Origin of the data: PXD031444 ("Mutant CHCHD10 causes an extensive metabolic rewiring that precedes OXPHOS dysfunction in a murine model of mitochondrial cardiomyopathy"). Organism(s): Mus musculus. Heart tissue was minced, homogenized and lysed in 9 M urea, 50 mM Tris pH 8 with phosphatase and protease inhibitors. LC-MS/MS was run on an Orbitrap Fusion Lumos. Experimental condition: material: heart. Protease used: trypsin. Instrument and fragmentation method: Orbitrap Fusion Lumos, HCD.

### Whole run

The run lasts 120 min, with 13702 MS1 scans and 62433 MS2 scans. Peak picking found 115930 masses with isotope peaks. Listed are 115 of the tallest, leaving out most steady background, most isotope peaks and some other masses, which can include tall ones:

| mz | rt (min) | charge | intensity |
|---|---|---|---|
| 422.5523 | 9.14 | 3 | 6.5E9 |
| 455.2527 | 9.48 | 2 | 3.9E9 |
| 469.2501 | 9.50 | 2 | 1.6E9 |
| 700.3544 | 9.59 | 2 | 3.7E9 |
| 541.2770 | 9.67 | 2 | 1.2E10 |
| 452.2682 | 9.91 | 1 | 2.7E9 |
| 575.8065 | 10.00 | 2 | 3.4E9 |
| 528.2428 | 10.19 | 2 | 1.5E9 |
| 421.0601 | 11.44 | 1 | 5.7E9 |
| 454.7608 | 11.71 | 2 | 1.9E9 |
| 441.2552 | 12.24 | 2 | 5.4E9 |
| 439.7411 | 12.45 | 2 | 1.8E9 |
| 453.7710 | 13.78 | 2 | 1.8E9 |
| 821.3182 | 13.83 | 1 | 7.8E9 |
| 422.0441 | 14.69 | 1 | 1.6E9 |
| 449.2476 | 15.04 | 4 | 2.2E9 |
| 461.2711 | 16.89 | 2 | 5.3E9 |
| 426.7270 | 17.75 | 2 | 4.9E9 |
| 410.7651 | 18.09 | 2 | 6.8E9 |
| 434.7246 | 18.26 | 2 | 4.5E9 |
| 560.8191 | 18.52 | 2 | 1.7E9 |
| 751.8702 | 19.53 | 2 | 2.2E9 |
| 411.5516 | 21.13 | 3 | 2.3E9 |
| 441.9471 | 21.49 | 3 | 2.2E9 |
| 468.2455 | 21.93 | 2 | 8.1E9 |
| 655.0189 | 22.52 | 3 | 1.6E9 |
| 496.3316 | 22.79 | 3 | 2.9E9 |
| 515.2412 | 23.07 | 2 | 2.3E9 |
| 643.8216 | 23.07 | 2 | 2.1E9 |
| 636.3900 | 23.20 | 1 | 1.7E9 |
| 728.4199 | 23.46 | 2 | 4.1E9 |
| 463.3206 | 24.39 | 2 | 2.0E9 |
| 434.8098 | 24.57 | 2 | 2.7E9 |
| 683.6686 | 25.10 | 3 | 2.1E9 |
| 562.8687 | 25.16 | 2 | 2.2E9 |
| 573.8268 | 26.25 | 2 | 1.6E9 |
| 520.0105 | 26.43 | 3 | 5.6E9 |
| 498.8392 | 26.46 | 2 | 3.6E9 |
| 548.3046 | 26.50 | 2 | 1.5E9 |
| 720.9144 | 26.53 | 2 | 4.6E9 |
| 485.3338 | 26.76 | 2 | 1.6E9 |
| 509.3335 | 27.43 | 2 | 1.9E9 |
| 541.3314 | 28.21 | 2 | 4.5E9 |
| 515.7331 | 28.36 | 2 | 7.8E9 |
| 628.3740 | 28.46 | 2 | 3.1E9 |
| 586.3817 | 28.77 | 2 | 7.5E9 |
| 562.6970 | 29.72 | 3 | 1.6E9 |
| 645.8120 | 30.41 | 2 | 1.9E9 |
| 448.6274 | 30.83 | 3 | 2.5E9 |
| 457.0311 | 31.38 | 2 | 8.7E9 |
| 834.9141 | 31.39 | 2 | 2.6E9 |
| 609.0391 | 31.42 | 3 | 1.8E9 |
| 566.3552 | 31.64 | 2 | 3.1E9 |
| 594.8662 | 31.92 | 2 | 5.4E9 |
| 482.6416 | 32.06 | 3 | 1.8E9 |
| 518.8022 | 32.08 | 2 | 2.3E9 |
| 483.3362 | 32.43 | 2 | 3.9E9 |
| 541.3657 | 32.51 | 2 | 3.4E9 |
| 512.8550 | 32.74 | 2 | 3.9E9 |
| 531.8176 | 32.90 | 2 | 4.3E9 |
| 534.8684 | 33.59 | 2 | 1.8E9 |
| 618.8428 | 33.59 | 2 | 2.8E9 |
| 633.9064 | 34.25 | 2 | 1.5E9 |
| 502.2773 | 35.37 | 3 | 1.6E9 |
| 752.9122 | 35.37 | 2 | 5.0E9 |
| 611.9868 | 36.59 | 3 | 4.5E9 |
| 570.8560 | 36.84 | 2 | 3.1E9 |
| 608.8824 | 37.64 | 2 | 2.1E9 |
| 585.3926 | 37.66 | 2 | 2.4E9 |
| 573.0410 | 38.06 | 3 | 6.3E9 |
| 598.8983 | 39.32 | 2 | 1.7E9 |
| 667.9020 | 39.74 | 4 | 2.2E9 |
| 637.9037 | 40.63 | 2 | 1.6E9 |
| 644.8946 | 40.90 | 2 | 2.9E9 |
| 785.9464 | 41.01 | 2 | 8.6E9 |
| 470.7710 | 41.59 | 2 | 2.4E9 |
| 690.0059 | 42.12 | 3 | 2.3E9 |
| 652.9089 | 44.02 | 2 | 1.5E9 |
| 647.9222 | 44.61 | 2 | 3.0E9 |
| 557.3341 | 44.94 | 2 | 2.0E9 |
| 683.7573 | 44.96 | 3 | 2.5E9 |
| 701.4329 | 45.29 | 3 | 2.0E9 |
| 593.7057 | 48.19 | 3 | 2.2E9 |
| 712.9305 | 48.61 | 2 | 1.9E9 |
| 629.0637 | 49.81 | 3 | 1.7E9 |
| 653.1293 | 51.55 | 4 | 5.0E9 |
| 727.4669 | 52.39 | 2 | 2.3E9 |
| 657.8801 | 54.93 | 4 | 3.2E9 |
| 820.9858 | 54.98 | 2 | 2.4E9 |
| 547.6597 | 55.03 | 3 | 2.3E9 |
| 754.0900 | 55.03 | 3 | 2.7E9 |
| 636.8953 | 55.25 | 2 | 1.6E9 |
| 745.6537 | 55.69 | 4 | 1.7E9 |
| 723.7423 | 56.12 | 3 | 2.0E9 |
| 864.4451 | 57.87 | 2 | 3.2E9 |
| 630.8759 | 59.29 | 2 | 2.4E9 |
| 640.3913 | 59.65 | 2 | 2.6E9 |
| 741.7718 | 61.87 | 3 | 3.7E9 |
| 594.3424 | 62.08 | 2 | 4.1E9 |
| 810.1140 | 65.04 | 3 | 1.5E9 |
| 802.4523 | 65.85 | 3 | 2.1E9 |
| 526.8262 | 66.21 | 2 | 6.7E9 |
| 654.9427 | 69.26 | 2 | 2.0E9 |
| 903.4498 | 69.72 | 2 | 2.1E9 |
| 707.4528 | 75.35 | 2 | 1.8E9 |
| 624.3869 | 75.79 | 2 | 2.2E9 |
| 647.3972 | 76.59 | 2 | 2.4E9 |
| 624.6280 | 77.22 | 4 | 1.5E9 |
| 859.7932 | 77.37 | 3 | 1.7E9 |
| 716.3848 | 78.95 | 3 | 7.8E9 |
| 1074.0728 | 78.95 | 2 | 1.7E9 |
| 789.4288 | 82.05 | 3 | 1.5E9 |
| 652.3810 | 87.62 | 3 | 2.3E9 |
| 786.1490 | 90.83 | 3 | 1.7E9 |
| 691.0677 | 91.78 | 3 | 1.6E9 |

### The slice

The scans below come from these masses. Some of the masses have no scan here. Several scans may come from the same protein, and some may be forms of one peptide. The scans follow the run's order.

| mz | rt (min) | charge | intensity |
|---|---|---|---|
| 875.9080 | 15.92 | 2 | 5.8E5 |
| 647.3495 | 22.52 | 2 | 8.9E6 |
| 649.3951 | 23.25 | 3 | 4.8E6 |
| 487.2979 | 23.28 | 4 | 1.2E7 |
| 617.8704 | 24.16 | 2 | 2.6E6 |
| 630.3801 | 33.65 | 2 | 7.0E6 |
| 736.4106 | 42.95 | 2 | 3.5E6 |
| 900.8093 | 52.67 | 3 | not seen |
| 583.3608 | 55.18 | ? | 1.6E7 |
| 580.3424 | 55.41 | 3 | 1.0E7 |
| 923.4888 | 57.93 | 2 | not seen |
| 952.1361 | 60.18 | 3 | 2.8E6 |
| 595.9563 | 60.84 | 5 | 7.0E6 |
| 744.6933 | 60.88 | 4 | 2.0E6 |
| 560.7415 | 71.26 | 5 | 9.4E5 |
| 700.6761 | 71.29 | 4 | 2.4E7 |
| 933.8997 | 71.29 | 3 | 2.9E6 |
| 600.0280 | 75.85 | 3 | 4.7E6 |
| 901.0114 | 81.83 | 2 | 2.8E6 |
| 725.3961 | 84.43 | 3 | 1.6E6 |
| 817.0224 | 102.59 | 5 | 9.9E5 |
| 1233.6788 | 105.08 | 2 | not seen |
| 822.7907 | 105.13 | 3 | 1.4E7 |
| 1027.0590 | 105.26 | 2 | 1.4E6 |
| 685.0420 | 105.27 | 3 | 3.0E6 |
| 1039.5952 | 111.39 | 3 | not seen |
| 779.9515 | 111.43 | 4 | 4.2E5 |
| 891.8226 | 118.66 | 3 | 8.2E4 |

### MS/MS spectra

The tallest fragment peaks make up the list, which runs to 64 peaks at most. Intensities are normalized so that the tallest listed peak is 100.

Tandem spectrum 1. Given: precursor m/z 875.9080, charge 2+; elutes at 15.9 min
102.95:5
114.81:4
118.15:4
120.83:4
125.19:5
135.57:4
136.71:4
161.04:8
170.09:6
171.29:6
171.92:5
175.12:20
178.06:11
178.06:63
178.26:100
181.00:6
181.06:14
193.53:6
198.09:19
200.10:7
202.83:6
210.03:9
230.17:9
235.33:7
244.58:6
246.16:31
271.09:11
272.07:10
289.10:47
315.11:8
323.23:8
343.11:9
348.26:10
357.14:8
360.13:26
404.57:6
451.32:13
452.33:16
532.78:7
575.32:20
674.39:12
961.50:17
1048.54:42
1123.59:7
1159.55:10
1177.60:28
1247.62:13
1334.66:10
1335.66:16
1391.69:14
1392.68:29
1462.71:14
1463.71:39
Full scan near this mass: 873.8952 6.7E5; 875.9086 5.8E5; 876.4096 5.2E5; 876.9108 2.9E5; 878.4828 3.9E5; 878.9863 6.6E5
Proposed sequence: unassigned

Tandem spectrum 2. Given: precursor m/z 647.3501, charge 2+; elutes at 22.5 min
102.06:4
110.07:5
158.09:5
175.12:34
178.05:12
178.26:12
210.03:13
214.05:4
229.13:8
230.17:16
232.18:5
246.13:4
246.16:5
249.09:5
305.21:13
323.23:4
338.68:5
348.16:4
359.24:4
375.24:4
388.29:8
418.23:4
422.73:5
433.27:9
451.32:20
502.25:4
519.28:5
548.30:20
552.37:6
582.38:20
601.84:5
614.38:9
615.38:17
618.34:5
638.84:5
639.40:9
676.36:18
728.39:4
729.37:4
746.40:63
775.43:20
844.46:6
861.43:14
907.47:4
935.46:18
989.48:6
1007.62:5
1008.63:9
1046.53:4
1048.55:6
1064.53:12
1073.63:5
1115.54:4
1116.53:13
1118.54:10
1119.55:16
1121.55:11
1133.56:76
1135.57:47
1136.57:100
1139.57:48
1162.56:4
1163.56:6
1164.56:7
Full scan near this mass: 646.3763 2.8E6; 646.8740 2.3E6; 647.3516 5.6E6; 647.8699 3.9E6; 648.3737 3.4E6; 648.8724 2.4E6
Proposed sequence: (tmtpro)-QDQVC(cam)IAR
Estimated confidence: 99%
Assigned peaks: 158.09 is y1-NH3, 175.12 is y1, 229.13 is y2-NH3, 246.16 is y2, 305.21 is whole tag, 359.24 is y3, 433.27 is b1, 502.25 is y4-NH3, 519.28 is y4, 548.30 is b2, 618.34 is y5, 638.84 is p-NH3++, 676.36 is b3, 729.37 is y6-NH3, 746.40 is y6, 775.43 is b4, 861.43 is y7, 907.47 is a5, 935.46 is b5, 1048.55 is b6

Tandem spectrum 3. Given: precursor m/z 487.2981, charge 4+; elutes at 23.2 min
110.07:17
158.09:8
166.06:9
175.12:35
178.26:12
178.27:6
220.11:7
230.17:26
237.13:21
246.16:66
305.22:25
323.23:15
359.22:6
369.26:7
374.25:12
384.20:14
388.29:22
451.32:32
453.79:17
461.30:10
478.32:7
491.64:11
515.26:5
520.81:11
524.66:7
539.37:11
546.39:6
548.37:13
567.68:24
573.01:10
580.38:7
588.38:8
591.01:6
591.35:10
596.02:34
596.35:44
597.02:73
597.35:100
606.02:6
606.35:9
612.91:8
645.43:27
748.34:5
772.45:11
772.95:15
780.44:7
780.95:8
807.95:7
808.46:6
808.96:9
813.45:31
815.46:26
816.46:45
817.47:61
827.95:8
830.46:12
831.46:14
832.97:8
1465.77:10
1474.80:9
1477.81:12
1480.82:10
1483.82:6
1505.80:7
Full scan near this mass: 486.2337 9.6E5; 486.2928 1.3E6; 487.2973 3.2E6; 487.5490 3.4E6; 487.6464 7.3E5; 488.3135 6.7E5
Proposed sequence: (tmtpro)-K(tmtpro)MGDK(tmtpro)VEAR
Estimated confidence: 99%
Assigned peaks: 158.09 is y1-NH3, 175.12 is y1, 246.16 is y2, 305.22 is whole tag, 369.26 is b1++, 453.79 is y5++, 491.64 is b5+++, 520.81 is b4++, 524.66 is b6+++, 567.68 is b7+++

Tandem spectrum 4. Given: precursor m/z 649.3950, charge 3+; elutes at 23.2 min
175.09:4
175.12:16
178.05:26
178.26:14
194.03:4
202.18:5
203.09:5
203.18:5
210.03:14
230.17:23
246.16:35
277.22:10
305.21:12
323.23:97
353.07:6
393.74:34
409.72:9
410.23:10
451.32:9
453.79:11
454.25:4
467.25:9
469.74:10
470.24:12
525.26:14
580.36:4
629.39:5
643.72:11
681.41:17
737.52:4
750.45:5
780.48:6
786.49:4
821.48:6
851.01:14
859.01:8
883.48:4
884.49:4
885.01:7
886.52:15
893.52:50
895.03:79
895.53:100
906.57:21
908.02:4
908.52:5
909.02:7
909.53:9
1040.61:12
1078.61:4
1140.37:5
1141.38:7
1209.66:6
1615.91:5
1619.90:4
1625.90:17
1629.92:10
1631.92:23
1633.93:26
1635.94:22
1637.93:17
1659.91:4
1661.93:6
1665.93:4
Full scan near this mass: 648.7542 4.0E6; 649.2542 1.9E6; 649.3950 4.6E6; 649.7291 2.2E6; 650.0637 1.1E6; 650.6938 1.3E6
Same neutral mass as scan 3, at another charge and at about the same time. Shared peaks include that scan's y1, y2 and y5++.
Proposed sequence: (tmtpro)-K(tmtpro)MGDK(tmtpro)VEAR
Estimated confidence: 99%
Assigned peaks: 175.12 is y1, 246.16 is y2, 305.21 is whole tag, 453.79 is y5++, 643.72 is p-NH3+++, 737.52 is b1, 786.49 is b6++, 851.01 is b7++, 906.57 is y5, 1040.61 is b4, 1078.61 is y7, 1209.66 is y8

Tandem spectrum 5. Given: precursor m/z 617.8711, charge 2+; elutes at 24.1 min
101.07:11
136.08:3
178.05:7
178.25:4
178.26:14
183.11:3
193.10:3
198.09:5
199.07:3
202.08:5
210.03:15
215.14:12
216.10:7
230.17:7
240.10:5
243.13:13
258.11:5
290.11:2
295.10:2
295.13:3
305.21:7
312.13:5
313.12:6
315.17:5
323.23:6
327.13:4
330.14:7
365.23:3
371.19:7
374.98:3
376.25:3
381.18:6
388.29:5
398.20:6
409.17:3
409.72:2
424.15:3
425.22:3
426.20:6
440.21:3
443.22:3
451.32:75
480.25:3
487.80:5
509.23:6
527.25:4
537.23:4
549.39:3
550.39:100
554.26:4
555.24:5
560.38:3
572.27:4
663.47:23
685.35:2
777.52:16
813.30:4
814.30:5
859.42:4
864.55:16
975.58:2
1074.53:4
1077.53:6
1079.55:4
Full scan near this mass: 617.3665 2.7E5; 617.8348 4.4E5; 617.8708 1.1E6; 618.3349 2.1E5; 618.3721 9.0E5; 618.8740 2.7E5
Proposed sequence: LEQSNIVK(tmtpro)
Estimated confidence: 99%
Assigned peaks: 101.07 is imm(Q), 198.09 is internal QS-H2O, 202.08 is internal SN, 215.14 is a2, 216.10 is internal QS, 240.10 is internal EQ-H2O, 243.13 is b2, 258.11 is internal EQ, 305.21 is whole tag, 312.13 is internal QSN-H2O, 315.17 is internal SNI, 330.14 is internal QSN, 371.19 is b3, 440.21 is b4-H2O, 443.22 is internal QSNI, 451.32 is y1, 487.80 is y6-H2O++, 550.39 is y2, 554.26 is b5-H2O, 555.24 is b5-NH3, 572.27 is b5, 663.47 is y3, 685.35 is b6, 777.52 is y4, 864.55 is y5, 975.58 is y6-NH3

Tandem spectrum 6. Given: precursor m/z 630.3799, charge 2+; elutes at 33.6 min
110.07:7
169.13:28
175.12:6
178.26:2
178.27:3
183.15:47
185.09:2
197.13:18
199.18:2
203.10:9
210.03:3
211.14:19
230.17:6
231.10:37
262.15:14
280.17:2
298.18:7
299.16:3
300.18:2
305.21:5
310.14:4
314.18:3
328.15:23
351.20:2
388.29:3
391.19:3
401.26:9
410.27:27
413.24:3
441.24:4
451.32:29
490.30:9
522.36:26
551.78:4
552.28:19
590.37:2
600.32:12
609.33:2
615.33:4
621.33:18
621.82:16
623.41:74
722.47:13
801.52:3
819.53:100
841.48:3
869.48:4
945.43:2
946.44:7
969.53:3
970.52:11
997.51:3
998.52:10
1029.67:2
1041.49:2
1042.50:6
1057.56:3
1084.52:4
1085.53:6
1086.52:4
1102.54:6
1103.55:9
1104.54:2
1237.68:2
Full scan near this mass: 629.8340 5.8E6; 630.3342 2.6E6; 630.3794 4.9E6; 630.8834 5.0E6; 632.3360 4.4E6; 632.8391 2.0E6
Proposed sequence: TEPIPVTAK(tmtpro)
Estimated confidence: 99%
Assigned peaks: 169.13 is internal PV-CO, 183.15 is internal PI-CO, 197.13 is internal PV, 203.10 is a2, 211.14 is internal PI, 231.10 is b2, 280.17 is internal PVT-H2O, 298.18 is internal PVT, 305.21 is whole tag, 310.14 is b3-H2O, 328.15 is b3, 401.26 is y5-H2O++, 410.27 is y5++, 413.24 is a4, 441.24 is b4, 451.32 is y1, 522.36 is y2, 623.41 is y3, 722.47 is y4, 801.52 is y5-H2O, 819.53 is y5, 1029.67 is y7

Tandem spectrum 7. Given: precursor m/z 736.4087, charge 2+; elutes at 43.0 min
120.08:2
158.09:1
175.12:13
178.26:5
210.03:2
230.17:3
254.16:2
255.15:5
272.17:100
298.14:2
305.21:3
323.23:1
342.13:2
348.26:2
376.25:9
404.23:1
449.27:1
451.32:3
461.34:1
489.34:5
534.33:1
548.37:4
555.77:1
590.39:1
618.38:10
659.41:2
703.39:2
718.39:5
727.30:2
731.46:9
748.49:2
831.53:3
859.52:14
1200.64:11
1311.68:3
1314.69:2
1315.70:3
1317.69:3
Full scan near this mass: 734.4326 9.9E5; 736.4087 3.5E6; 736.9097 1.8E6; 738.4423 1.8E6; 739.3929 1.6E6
Proposed sequence: (tmtpro)-AIELQPEDPR
Estimated confidence: 99%
Assigned peaks: 158.09 is y1-NH3, 175.12 is y1, 254.16 is y2-H2O, 255.15 is y2-NH3, 272.17 is y2, 305.21 is whole tag, 342.13 is internal PED, 348.26 is a1, 376.25 is b1, 461.34 is a2, 489.34 is b2, 590.39 is a3, 618.38 is b3, 731.46 is b4, 831.53 is a5, 859.52 is b5, 1200.64 is b8

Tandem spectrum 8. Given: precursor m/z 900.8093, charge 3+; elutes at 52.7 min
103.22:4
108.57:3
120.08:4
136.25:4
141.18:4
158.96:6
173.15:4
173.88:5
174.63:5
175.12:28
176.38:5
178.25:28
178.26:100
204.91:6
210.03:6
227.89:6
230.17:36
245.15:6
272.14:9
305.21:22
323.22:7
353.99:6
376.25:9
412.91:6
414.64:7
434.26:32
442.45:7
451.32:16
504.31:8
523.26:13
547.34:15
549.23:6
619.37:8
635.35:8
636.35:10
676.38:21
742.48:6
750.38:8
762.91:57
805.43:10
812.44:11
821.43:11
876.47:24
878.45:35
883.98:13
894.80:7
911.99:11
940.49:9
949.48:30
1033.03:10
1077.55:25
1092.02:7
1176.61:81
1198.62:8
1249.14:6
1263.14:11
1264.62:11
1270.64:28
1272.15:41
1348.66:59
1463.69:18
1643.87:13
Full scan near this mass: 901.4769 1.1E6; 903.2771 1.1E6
Proposed sequence: (tmtpro)-ELEEK(tmtpro)DGDVQAGANLSFNR
Estimated confidence: 99%
Assigned peaks: 120.08 is imm(F), 175.12 is y1, 272.14 is y2-NH3, 305.21 is whole tag, 434.26 is b1, 523.26 is y4, 547.34 is b2, 619.37 is b5++, 636.35 is y5, 676.38 is b3, 762.91 is b8++, 805.43 is b4, 812.44 is b9++, 821.43 is y7, 876.47 is b10++, 878.45 is y8, 894.80 is p-H2O+++, 911.99 is b11++, 940.49 is b12++, 949.48 is y9, 1033.03 is b14++, 1077.55 is y10, 1176.61 is y11, 1348.66 is y13, 1463.69 is y14

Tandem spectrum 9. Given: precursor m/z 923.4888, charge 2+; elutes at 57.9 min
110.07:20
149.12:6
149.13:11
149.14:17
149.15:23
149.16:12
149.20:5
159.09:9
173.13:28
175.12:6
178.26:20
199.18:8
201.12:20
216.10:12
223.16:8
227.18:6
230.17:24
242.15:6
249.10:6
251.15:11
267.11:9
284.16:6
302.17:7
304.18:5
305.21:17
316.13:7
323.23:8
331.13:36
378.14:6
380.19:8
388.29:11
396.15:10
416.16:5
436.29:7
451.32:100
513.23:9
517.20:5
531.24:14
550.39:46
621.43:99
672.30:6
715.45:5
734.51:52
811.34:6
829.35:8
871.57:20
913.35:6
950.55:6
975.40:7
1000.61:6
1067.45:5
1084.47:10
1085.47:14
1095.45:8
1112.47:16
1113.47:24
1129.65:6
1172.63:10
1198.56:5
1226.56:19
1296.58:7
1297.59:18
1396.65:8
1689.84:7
Proposed sequence: SLTNDWEEHLAVK(tmtpro)
Estimated confidence: 99%
Assigned peaks: 110.07 is imm(H), 159.09 is imm(W), 173.13 is a2, 201.12 is b2, 216.10 is internal TN, 223.16 is internal HL-CO, 249.10 is internal EH-H2O, 251.15 is internal HL, 267.11 is internal EH, 284.16 is b3-H2O, 302.17 is b3, 305.21 is whole tag, 316.13 is internal WE, 331.13 is internal TND, 378.14 is internal EEH-H2O, 380.19 is internal EHL, 396.15 is internal EEH, 416.16 is internal NDW, 451.32 is y1, 513.23 is b5-H2O, 517.20 is internal TNDW, 531.24 is b5, 550.39 is y2, 621.43 is y3, 734.51 is y4, 871.57 is y5, 975.40 is b8, 1000.61 is y6, 1084.47 is a9, 1112.47 is b9, 1129.65 is y7, 1296.58 is b11

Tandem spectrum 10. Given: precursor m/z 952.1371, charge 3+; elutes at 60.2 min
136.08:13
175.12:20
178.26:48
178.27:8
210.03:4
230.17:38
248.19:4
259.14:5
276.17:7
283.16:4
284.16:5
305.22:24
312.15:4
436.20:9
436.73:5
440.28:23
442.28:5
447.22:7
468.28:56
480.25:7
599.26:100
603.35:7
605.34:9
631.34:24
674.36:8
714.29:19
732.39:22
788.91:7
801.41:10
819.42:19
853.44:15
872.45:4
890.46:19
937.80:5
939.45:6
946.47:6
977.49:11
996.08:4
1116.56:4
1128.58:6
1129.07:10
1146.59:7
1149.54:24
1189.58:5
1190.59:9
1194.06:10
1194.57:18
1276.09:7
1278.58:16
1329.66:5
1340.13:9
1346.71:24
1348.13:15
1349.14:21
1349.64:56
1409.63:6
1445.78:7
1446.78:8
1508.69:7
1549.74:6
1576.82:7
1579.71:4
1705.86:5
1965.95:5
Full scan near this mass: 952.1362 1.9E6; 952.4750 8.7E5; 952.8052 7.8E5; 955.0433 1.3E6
Proposed sequence: (tmtpro)-YYTSASGDEMVSLK(tmtpro)DYC(cam)TR
Estimated confidence: 99%
Assigned peaks: 136.08 is imm(Y), 175.12 is y1, 259.14 is y2-NH3, 276.17 is y2, 305.22 is whole tag, 436.20 is y3, 440.28 is a1, 468.28 is b1, 599.26 is y4, 603.35 is a2, 631.34 is b2, 714.29 is y5, 732.39 is b3, 788.91 is y10++, 801.41 is b4-H2O, 819.42 is b4, 853.44 is y11++, 872.45 is b5-H2O, 890.46 is b5, 939.45 is y13++, 946.47 is p-NH3+++, 977.49 is b6, 1128.58 is b15++, 1129.07 is b15++ M+1, 1146.59 is y6, 1149.54 is b8, 1194.06 is y18++, 1194.57 is y18++ M+1, 1278.58 is b9, 1346.71 is y8, 1409.63 is b10, 1445.78 is y9, 1446.78 is y9 M+1, 1508.69 is b11, 1576.82 is y10, 1705.86 is y11

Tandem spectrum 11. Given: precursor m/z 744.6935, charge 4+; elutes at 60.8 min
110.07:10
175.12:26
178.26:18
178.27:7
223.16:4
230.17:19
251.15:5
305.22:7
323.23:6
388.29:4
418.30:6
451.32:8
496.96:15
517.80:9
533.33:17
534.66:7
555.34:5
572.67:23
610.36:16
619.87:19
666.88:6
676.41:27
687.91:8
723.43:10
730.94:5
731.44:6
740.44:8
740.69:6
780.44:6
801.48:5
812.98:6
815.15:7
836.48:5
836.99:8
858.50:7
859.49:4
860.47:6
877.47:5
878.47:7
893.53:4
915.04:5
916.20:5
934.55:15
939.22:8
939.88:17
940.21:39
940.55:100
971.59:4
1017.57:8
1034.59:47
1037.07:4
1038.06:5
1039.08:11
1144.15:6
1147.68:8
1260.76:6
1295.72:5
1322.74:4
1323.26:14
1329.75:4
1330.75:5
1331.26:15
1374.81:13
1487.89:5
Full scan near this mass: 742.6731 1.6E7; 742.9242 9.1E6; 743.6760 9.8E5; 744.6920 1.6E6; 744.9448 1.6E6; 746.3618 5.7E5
Proposed sequence: (tmtpro)-LDSGK(tmtpro)ELHINLIPSK(tmtpro)QDR
Estimated confidence: 99%
Assigned peaks: 110.07 is imm(H), 175.12 is y1, 223.16 is internal LH-CO, 251.15 is internal LH, 305.22 is whole tag, 418.30 is b1, 496.96 is b8+++, 517.80 is y6++, 533.33 is b2, 534.66 is b9+++, 555.34 is b5++, 572.67 is b10+++, 610.36 is b11+++, 619.87 is b6++, 676.41 is b7++, 687.91 is y9++, 740.44 is p-NH3++++, 740.69 is p-NH3++++ M+1, 801.48 is b9++, 812.98 is y11++, 815.15 is y16+++, 858.50 is b10++, 915.04 is b11++, 934.55 is b17+++, 971.59 is b12++, 1017.57 is y6-NH3, 1034.59 is y6, 1147.68 is y7, 1260.76 is y8, 1374.81 is y9, 1487.89 is y10

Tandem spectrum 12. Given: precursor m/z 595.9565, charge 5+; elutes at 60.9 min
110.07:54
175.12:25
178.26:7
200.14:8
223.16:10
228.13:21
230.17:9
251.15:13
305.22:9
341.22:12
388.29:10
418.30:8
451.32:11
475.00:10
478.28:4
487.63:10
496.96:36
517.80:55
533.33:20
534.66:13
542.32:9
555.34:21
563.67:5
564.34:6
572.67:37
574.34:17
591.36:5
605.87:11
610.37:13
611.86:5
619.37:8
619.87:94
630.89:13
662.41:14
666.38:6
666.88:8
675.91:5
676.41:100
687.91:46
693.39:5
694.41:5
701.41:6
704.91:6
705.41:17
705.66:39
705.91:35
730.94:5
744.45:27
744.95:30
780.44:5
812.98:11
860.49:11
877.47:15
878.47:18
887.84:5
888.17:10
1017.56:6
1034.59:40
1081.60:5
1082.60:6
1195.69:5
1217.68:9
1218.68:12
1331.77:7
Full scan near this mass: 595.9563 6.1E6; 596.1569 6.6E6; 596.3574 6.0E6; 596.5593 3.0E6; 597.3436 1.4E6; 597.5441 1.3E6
Same neutral mass as scan 11, at another charge and at about the same time. Shared peaks include scan 11's b9+++, b10+++, b11+++, y1, y6, y6++, y9++ and y11++.
Proposed sequence: (tmtpro)-LDSGK(tmtpro)ELHINLIPSK(tmtpro)QDR
Estimated confidence: 99%
Assigned peaks: 110.07 is imm(H), 175.12 is y1, 200.14 is internal IN-CO, 223.16 is internal LH-CO, 228.13 is internal IN, 251.15 is internal LH, 305.22 is whole tag, 341.22 is internal INL, 418.30 is b1, 478.28 is internal LHIN, 496.96 is b8+++, 517.80 is y6++, 533.33 is b2, 534.66 is b9+++, 542.32 is y11+++, 555.34 is b5++, 572.67 is b10+++, 574.34 is y7++, 610.37 is b11+++, 619.87 is b6++, 630.89 is y8++, 676.41 is b7++, 687.91 is y9++, 744.45 is y10++, 744.95 is b8++, 812.98 is y11++, 860.49 is internal PSK(tmtpro)QD, 1017.56 is y6-NH3, 1034.59 is y6

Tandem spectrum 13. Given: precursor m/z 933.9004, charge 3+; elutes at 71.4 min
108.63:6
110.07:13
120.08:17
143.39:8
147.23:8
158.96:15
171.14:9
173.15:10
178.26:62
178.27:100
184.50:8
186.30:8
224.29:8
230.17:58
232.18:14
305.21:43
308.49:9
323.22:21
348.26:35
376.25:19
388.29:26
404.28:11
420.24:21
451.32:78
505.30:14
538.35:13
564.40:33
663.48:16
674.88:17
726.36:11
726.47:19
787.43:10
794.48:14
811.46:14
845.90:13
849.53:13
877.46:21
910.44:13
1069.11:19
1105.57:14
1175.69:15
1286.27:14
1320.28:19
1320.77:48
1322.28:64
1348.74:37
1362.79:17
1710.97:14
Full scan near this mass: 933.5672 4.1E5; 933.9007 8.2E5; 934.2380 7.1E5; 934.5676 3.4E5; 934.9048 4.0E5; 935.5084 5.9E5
Proposed sequence: (tmtpro)-DK(tmtpro)FSFDLGK(tmtpro)GEVIK(tmtpro)
Estimated confidence: 90%
Assigned peaks: 120.08 is imm(F), 305.21 is whole tag, 420.24 is b1, 451.32 is y1, 564.40 is y2, 663.48 is y3, 674.88 is b6++, 726.47 is y8++, 849.53 is y5, 1069.11 is b11++, 1348.74 is b6

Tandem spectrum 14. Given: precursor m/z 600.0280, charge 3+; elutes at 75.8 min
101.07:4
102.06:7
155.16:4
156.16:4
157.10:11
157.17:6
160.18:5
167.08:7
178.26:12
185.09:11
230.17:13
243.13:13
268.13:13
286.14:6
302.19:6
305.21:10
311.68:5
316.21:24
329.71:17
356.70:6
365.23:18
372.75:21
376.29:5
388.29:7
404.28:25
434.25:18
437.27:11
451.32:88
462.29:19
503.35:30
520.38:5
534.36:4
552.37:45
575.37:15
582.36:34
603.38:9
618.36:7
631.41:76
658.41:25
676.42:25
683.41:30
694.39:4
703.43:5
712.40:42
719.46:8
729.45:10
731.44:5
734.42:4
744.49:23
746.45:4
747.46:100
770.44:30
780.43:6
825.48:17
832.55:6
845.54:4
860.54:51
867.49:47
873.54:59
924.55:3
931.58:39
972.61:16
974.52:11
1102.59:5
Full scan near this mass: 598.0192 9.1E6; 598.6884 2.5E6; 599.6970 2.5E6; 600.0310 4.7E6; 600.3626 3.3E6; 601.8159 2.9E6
Proposed sequence: (tmtpro)-EIVTLAPSTMK(tmtpro)
Estimated confidence: 99%
Assigned peaks: 102.06 is imm(E), 268.13 is internal PST-H2O, 286.14 is internal PST, 305.21 is whole tag, 451.32 is y1, 582.36 is y2, 683.41 is y3, 719.46 is a4, 729.45 is b4-H2O, 747.46 is b4, 770.44 is y4, 832.55 is a5, 860.54 is b5, 867.49 is y5, 931.58 is b6
Looks chimeric with: (tmtpro)-VVQLEVLC(cam)TK(tmtpro) (3+), giving 503.35 is b2, 552.37 is y2, 631.41 is b3, 712.40 is y3, 744.49 is b4, 825.48 is y4, 873.54 is b5, 924.55 is y5, 972.61 is b6

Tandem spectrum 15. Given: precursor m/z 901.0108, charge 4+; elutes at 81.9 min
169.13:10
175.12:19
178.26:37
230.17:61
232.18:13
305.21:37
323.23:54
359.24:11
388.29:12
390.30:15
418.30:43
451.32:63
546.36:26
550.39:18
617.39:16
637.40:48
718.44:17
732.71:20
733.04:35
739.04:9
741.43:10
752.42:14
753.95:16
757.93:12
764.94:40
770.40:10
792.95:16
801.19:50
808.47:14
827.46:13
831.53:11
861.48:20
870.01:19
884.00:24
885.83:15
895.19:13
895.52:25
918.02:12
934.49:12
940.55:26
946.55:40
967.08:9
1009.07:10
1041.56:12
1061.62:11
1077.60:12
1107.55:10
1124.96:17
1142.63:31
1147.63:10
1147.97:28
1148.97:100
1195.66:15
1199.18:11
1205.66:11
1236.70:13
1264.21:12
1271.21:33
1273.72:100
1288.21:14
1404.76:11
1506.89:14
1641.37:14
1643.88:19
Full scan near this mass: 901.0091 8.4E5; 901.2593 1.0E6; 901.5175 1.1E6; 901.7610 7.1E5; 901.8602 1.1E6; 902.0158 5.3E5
Proposed sequence: not identified

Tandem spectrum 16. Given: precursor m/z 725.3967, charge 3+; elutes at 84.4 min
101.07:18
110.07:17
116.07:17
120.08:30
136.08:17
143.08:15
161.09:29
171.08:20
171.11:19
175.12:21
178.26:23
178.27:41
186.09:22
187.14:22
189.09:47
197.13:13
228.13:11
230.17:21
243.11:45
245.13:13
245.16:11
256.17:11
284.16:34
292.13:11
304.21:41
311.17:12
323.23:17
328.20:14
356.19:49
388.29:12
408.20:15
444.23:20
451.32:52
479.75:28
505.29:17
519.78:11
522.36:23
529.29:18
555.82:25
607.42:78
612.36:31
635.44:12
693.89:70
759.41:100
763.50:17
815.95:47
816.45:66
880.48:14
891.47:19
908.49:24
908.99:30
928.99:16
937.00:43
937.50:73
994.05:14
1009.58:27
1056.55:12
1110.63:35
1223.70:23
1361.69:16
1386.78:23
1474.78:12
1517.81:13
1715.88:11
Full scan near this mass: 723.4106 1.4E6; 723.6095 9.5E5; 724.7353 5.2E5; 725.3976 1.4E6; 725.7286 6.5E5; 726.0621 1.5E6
Proposed sequence: STIGGQIMYLTGMVDK(tmtpro)R
Estimated confidence: 99%
Assigned peaks: 101.07 is imm(Q), 136.08 is imm(Y), 161.09 is a2, 171.08 is b2-H2O, 171.11 is internal IG, 175.12 is y1, 186.09 is internal GQ, 189.09 is b2, 228.13 is internal IGG, 243.11 is internal GGQ, 245.13 is internal IM, 284.16 is b3-H2O, 304.21 is y2++, 356.19 is internal IGGQ, 408.20 is internal IMY, 505.29 is y6++, 555.82 is y7++, 607.42 is y2, 612.36 is y8++, 693.89 is y9++, 759.41 is y10++, 815.95 is y11++, 816.45 is y11++ M+1, 908.49 is y13++, 908.99 is y13++ M+1, 937.00 is y14++, 937.50 is y14++ M+1, 1009.58 is y6, 1110.63 is y7, 1223.70 is y8, 1386.78 is y9, 1517.81 is y10

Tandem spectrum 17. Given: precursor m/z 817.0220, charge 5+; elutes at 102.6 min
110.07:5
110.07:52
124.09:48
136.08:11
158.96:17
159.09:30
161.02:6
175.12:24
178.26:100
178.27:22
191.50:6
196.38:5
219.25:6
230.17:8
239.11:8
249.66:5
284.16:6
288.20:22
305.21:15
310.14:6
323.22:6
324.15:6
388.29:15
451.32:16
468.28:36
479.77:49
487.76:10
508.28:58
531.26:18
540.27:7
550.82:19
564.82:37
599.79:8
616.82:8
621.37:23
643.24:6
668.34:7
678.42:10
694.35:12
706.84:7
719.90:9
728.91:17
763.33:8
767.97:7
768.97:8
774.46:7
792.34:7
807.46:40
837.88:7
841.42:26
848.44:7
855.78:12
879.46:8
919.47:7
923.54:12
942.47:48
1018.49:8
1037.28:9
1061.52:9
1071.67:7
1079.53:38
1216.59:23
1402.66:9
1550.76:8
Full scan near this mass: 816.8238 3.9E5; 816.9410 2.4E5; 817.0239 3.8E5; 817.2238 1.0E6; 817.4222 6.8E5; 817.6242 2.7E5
Proposed sequence: (tmtpro)-YPIEHGVVTNWDDM(ox)EK(tmtpro)IWYHTFYNELR at M+1
Estimated confidence: 50%
Other possibilities: (tmtpro)-YPIEHGVVTNWDDMEK(tmtpro)IW(ox)YHTFYNELR at M+1, 15%; (tmtpro)-YPIEHGVVTNW(ox)DDMEK(tmtpro)IWYHTFYNELR at M+1, 15%; (tmtpro)-YPIEH(ox)GVVTNWDDMEK(tmtpro)IWYHTFYNELR at M+1, 5%
Assigned peaks for the leading candidate: 110.07 is imm(H), 136.08 is imm(Y), 159.09 is imm(W), 175.12 is y1, 288.20 is y2, 305.21 is whole tag, 468.28 is b1, 531.26 is y8-H2O++, 540.27 is y8++, 678.42 is b3, 694.35 is y5, 807.46 is b4, 841.42 is y6, 942.47 is y7, 1061.52 is y8-H2O, 1079.53 is y8

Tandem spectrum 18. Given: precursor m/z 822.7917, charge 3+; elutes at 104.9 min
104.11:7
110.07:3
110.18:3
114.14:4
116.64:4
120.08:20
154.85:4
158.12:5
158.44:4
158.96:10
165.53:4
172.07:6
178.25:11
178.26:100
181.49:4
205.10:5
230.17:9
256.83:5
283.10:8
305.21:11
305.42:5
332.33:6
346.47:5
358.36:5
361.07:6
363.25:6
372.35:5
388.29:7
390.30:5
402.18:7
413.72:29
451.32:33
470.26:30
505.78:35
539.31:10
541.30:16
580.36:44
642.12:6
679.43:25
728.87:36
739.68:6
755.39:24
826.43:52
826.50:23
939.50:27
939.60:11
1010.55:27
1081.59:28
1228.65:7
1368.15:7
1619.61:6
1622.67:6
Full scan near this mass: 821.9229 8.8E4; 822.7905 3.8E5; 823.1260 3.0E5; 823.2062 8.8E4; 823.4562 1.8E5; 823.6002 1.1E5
Proposed sequence: (tmtpro)-AYSEALAAFGNGALFVEK(tmtpro)
Estimated confidence: 99%
Assigned peaks: 120.08 is imm(F), 172.07 is internal GN, 205.10 is internal FG, 305.21 is whole tag, 451.32 is y1, 539.31 is b2, 580.36 is y2, 679.43 is y3, 755.39 is b4, 826.43 is b5, 826.50 is y4, 939.50 is b6, 939.60 is y5, 1010.55 is b7, 1081.59 is b8, 1228.65 is b9

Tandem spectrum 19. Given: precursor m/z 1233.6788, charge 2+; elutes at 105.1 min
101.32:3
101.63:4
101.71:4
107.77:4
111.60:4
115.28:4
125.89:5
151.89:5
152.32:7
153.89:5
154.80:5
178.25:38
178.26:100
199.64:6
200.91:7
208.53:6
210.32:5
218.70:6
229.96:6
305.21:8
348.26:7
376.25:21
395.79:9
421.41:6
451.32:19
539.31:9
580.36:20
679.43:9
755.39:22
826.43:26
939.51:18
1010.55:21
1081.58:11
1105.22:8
The same neutral mass as scan 18, at another charge and at about the same time. The peaks in common include that scan's b4, b5, b6, b7, b8, y1, y2 and y3.
Proposed sequence: (tmtpro)-AYSEALAAFGNGALFVEK(tmtpro)
Estimated confidence: 99%
Assigned peaks: 305.21 is whole tag, 348.26 is a1, 376.25 is b1, 451.32 is y1, 539.31 is b2, 580.36 is y2, 679.43 is y3, 755.39 is b4, 826.43 is b5, 939.51 is b6, 1010.55 is b7, 1081.58 is b8

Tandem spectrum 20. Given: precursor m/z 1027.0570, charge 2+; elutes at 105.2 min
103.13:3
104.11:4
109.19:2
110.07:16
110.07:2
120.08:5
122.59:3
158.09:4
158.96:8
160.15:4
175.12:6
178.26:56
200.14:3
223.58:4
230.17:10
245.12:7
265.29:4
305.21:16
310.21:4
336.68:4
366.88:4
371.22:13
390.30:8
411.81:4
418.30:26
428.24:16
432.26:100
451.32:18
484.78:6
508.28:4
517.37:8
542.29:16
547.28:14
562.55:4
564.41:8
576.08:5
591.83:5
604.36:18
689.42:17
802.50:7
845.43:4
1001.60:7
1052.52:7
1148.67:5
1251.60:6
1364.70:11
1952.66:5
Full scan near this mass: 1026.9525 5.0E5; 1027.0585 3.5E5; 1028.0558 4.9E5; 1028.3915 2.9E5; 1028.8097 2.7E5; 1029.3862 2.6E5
Proposed sequence: (tmtpro)-IVGDLAQFMVQN(deam)GLSR
Estimated confidence: 99%
Assigned peaks: 120.08 is imm(F), 158.09 is y1-NH3, 175.12 is y1, 245.12 is y2-NH3, 305.21 is whole tag, 390.30 is a1, 418.30 is b1, 432.26 is y4, 517.37 is b2, 547.28 is y5, 689.42 is b4, 802.50 is b5, 1001.60 is b7, 1052.52 is y9, 1148.67 is b8, 1364.70 is y12

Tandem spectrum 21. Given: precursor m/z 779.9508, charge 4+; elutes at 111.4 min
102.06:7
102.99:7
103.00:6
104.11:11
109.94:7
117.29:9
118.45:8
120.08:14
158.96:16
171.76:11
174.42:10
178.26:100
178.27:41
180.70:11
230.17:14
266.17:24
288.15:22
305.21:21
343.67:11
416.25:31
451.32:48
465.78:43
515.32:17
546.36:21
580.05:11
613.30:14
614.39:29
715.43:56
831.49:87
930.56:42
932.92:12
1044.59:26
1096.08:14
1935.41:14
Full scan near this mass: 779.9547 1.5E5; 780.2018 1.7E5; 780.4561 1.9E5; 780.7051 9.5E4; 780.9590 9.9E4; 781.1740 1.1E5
Proposed sequence: (tmtpro)-LQVGEVVTTIPTIGFNVETVTYK(tmtpro)
Estimated confidence: 90%
Assigned peaks: 102.06 is imm(E), 120.08 is imm(F), 305.21 is whole tag, 451.32 is y1, 546.36 is b2, 614.39 is y2, 715.43 is y3, 831.49 is b5, 930.56 is b6, 1044.59 is y6

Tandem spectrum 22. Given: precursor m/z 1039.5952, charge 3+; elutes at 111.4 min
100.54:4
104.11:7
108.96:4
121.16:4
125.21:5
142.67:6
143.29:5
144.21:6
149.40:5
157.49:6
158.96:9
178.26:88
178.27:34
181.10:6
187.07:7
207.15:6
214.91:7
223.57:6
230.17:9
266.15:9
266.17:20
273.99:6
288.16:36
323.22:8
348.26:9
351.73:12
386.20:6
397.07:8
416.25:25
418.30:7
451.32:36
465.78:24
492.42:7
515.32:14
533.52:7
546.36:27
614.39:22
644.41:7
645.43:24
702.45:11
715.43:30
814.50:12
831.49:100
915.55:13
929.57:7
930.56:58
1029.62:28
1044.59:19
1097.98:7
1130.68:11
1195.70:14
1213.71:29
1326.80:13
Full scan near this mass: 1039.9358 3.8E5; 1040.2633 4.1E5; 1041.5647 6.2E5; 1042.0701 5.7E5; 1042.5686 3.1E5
The same neutral mass as scan 21, in a different charge state and at about the same time. Shared peaks include scan 21's b2, b5, b6, y1, y2, y3 and y6.
Proposed sequence: (tmtpro)-LQVGEVVTTIPTIGFNVETVTYK(tmtpro)
Estimated confidence: 99%
Assigned peaks: 187.07 is internal GE, 418.30 is b1, 451.32 is y1, 546.36 is b2, 614.39 is y2, 645.43 is b3, 702.45 is b4, 715.43 is y3, 814.50 is y4, 831.49 is b5, 915.55 is y5, 930.56 is b6, 1029.62 is b7, 1044.59 is y6, 1130.68 is b8, 1213.71 is b9-H2O, 1326.80 is b10-H2O

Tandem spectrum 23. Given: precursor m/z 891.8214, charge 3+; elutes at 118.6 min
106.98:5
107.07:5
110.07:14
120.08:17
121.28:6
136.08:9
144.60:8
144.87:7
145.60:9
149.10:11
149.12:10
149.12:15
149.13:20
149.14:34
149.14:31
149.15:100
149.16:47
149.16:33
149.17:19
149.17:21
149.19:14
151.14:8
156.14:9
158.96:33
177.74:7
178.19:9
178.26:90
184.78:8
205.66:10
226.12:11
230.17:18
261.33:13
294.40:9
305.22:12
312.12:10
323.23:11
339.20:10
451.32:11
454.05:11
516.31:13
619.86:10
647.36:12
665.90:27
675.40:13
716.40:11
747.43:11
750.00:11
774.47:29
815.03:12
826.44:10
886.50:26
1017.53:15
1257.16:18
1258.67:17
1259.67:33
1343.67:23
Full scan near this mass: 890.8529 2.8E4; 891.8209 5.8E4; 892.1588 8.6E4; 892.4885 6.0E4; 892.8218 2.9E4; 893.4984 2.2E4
Proposed sequence: (tmtpro)-TK(tmtpro)YSLEYYMGLAEELVR
Estimated confidence: 90%
Assigned peaks: 136.08 is imm(Y), 305.22 is whole tag, 516.31 is y4, 665.90 is b6++, 747.43 is b7++, 886.50 is y8, 1343.67 is y11

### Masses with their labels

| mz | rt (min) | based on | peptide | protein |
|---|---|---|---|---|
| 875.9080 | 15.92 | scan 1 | unassigned | - |
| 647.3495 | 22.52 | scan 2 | (tmtpro)-QDQVC(cam)IAR | Gspt1 (or a close relative) |
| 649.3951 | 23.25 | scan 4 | (tmtpro)-K(tmtpro)MGDK(tmtpro)VEAR | Pc |
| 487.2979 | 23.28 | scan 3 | (tmtpro)-K(tmtpro)MGDK(tmtpro)VEAR | Pc |
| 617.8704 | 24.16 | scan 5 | LEQSNIVK(tmtpro) | Fkbp4 |
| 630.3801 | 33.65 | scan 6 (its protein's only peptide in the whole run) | TEPIPVTAK(tmtpro) | Msra (rests on one peptide) |
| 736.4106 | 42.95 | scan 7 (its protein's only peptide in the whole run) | (tmtpro)-AIELQPEDPR | Rmdn3 (rests on one peptide) |
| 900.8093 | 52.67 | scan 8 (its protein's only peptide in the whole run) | (tmtpro)-ELEEK(tmtpro)DGDVQAGANLSFNR | Dync1i1 (rests on one peptide) |
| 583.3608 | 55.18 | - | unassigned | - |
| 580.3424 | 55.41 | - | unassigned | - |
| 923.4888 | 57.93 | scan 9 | SLTNDWEEHLAVK(tmtpro) | Hsp90aa1 |
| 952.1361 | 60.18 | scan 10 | (tmtpro)-YYTSASGDEMVSLK(tmtpro)DYC(cam)TR | Hsp90aa1 |
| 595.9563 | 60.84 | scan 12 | (tmtpro)-LDSGK(tmtpro)ELHINLIPSK(tmtpro)QDR | Hsp90aa1 |
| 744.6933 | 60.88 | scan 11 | (tmtpro)-LDSGK(tmtpro)ELHINLIPSK(tmtpro)QDR | Hsp90aa1 |
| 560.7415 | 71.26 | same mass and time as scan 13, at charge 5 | (tmtpro)-DK(tmtpro)FSFDLGK(tmtpro)GEVIK(tmtpro) | Fkbp4 |
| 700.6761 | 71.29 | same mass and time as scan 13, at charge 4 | (tmtpro)-DK(tmtpro)FSFDLGK(tmtpro)GEVIK(tmtpro) | Fkbp4 |
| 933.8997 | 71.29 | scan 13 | (tmtpro)-DK(tmtpro)FSFDLGK(tmtpro)GEVIK(tmtpro) | Fkbp4 |
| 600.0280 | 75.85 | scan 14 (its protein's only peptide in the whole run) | (tmtpro)-EIVTLAPSTMK(tmtpro) | Actbl2 (rests on one peptide) |
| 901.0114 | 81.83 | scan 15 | unassigned | - |
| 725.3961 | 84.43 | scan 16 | STIGGQIMYLTGMVDK(tmtpro)R | Gspt1 |
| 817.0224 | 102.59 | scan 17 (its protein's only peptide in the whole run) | (tmtpro)-YPIEHGVVTNWDDM(ox)EK(tmtpro)IWYHTFYNELR at M+1 (site uncertain) | Actbl2 (rests on one peptide) |
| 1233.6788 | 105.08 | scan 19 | (tmtpro)-AYSEALAAFGNGALFVEK(tmtpro) | Pc |
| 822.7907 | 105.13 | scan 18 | (tmtpro)-AYSEALAAFGNGALFVEK(tmtpro) | Pc |
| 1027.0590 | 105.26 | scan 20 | (tmtpro)-IVGDLAQFMVQN(deam)GLSR | Pc |
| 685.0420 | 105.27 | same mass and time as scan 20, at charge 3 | (tmtpro)-IVGDLAQFMVQN(deam)GLSR | Pc |
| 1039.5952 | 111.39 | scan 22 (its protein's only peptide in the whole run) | (tmtpro)-LQVGEVVTTIPTIGFNVETVTYK(tmtpro) | Arl1 (rests on one peptide) |
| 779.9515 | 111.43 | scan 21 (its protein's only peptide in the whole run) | (tmtpro)-LQVGEVVTTIPTIGFNVETVTYK(tmtpro) | Arl1 (rests on one peptide) |
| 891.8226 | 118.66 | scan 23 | (tmtpro)-TK(tmtpro)YSLEYYMGLAEELVR | Pc |

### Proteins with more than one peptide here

- Scans 2 and 16: 2 peptides of Eukaryotic peptide chain release factor GTP-binding subunit ERF3A (Gspt1, Q8R050). These scans cover residues 225-241 and 586-593 of its 636 residues. 1 of the peptides could also come from a close relative.
- Scans 3, 4, 18, 19, 20 and 23: 4 peptides of Pyruvate carboxylase, mitochondrial (Pc, Q05920). These scans cover residues 148-156, 220-237, 716-732 and 913-928 of its 1178 residues.
- Scans 5 and 13: 2 peptides of Peptidyl-prolyl cis-trans isomerase FKBP4 (Fkbp4, P30416). These scans cover residues 75-88 and 267-274 of its 458 residues.
- Scans 9, 10, 11 and 12: 3 peptides of Heat shock protein HSP 90-alpha (Hsp90aa1, P07901). These scans cover residues 70-87, 316-328 and 466-484 of its 733 residues.
- Scans 14 and 17: 2 peptides of Beta-actin-like protein 2 (Actbl2, Q8BFZ3). These scans cover residues 70-96 and 317-327 of its 376 residues.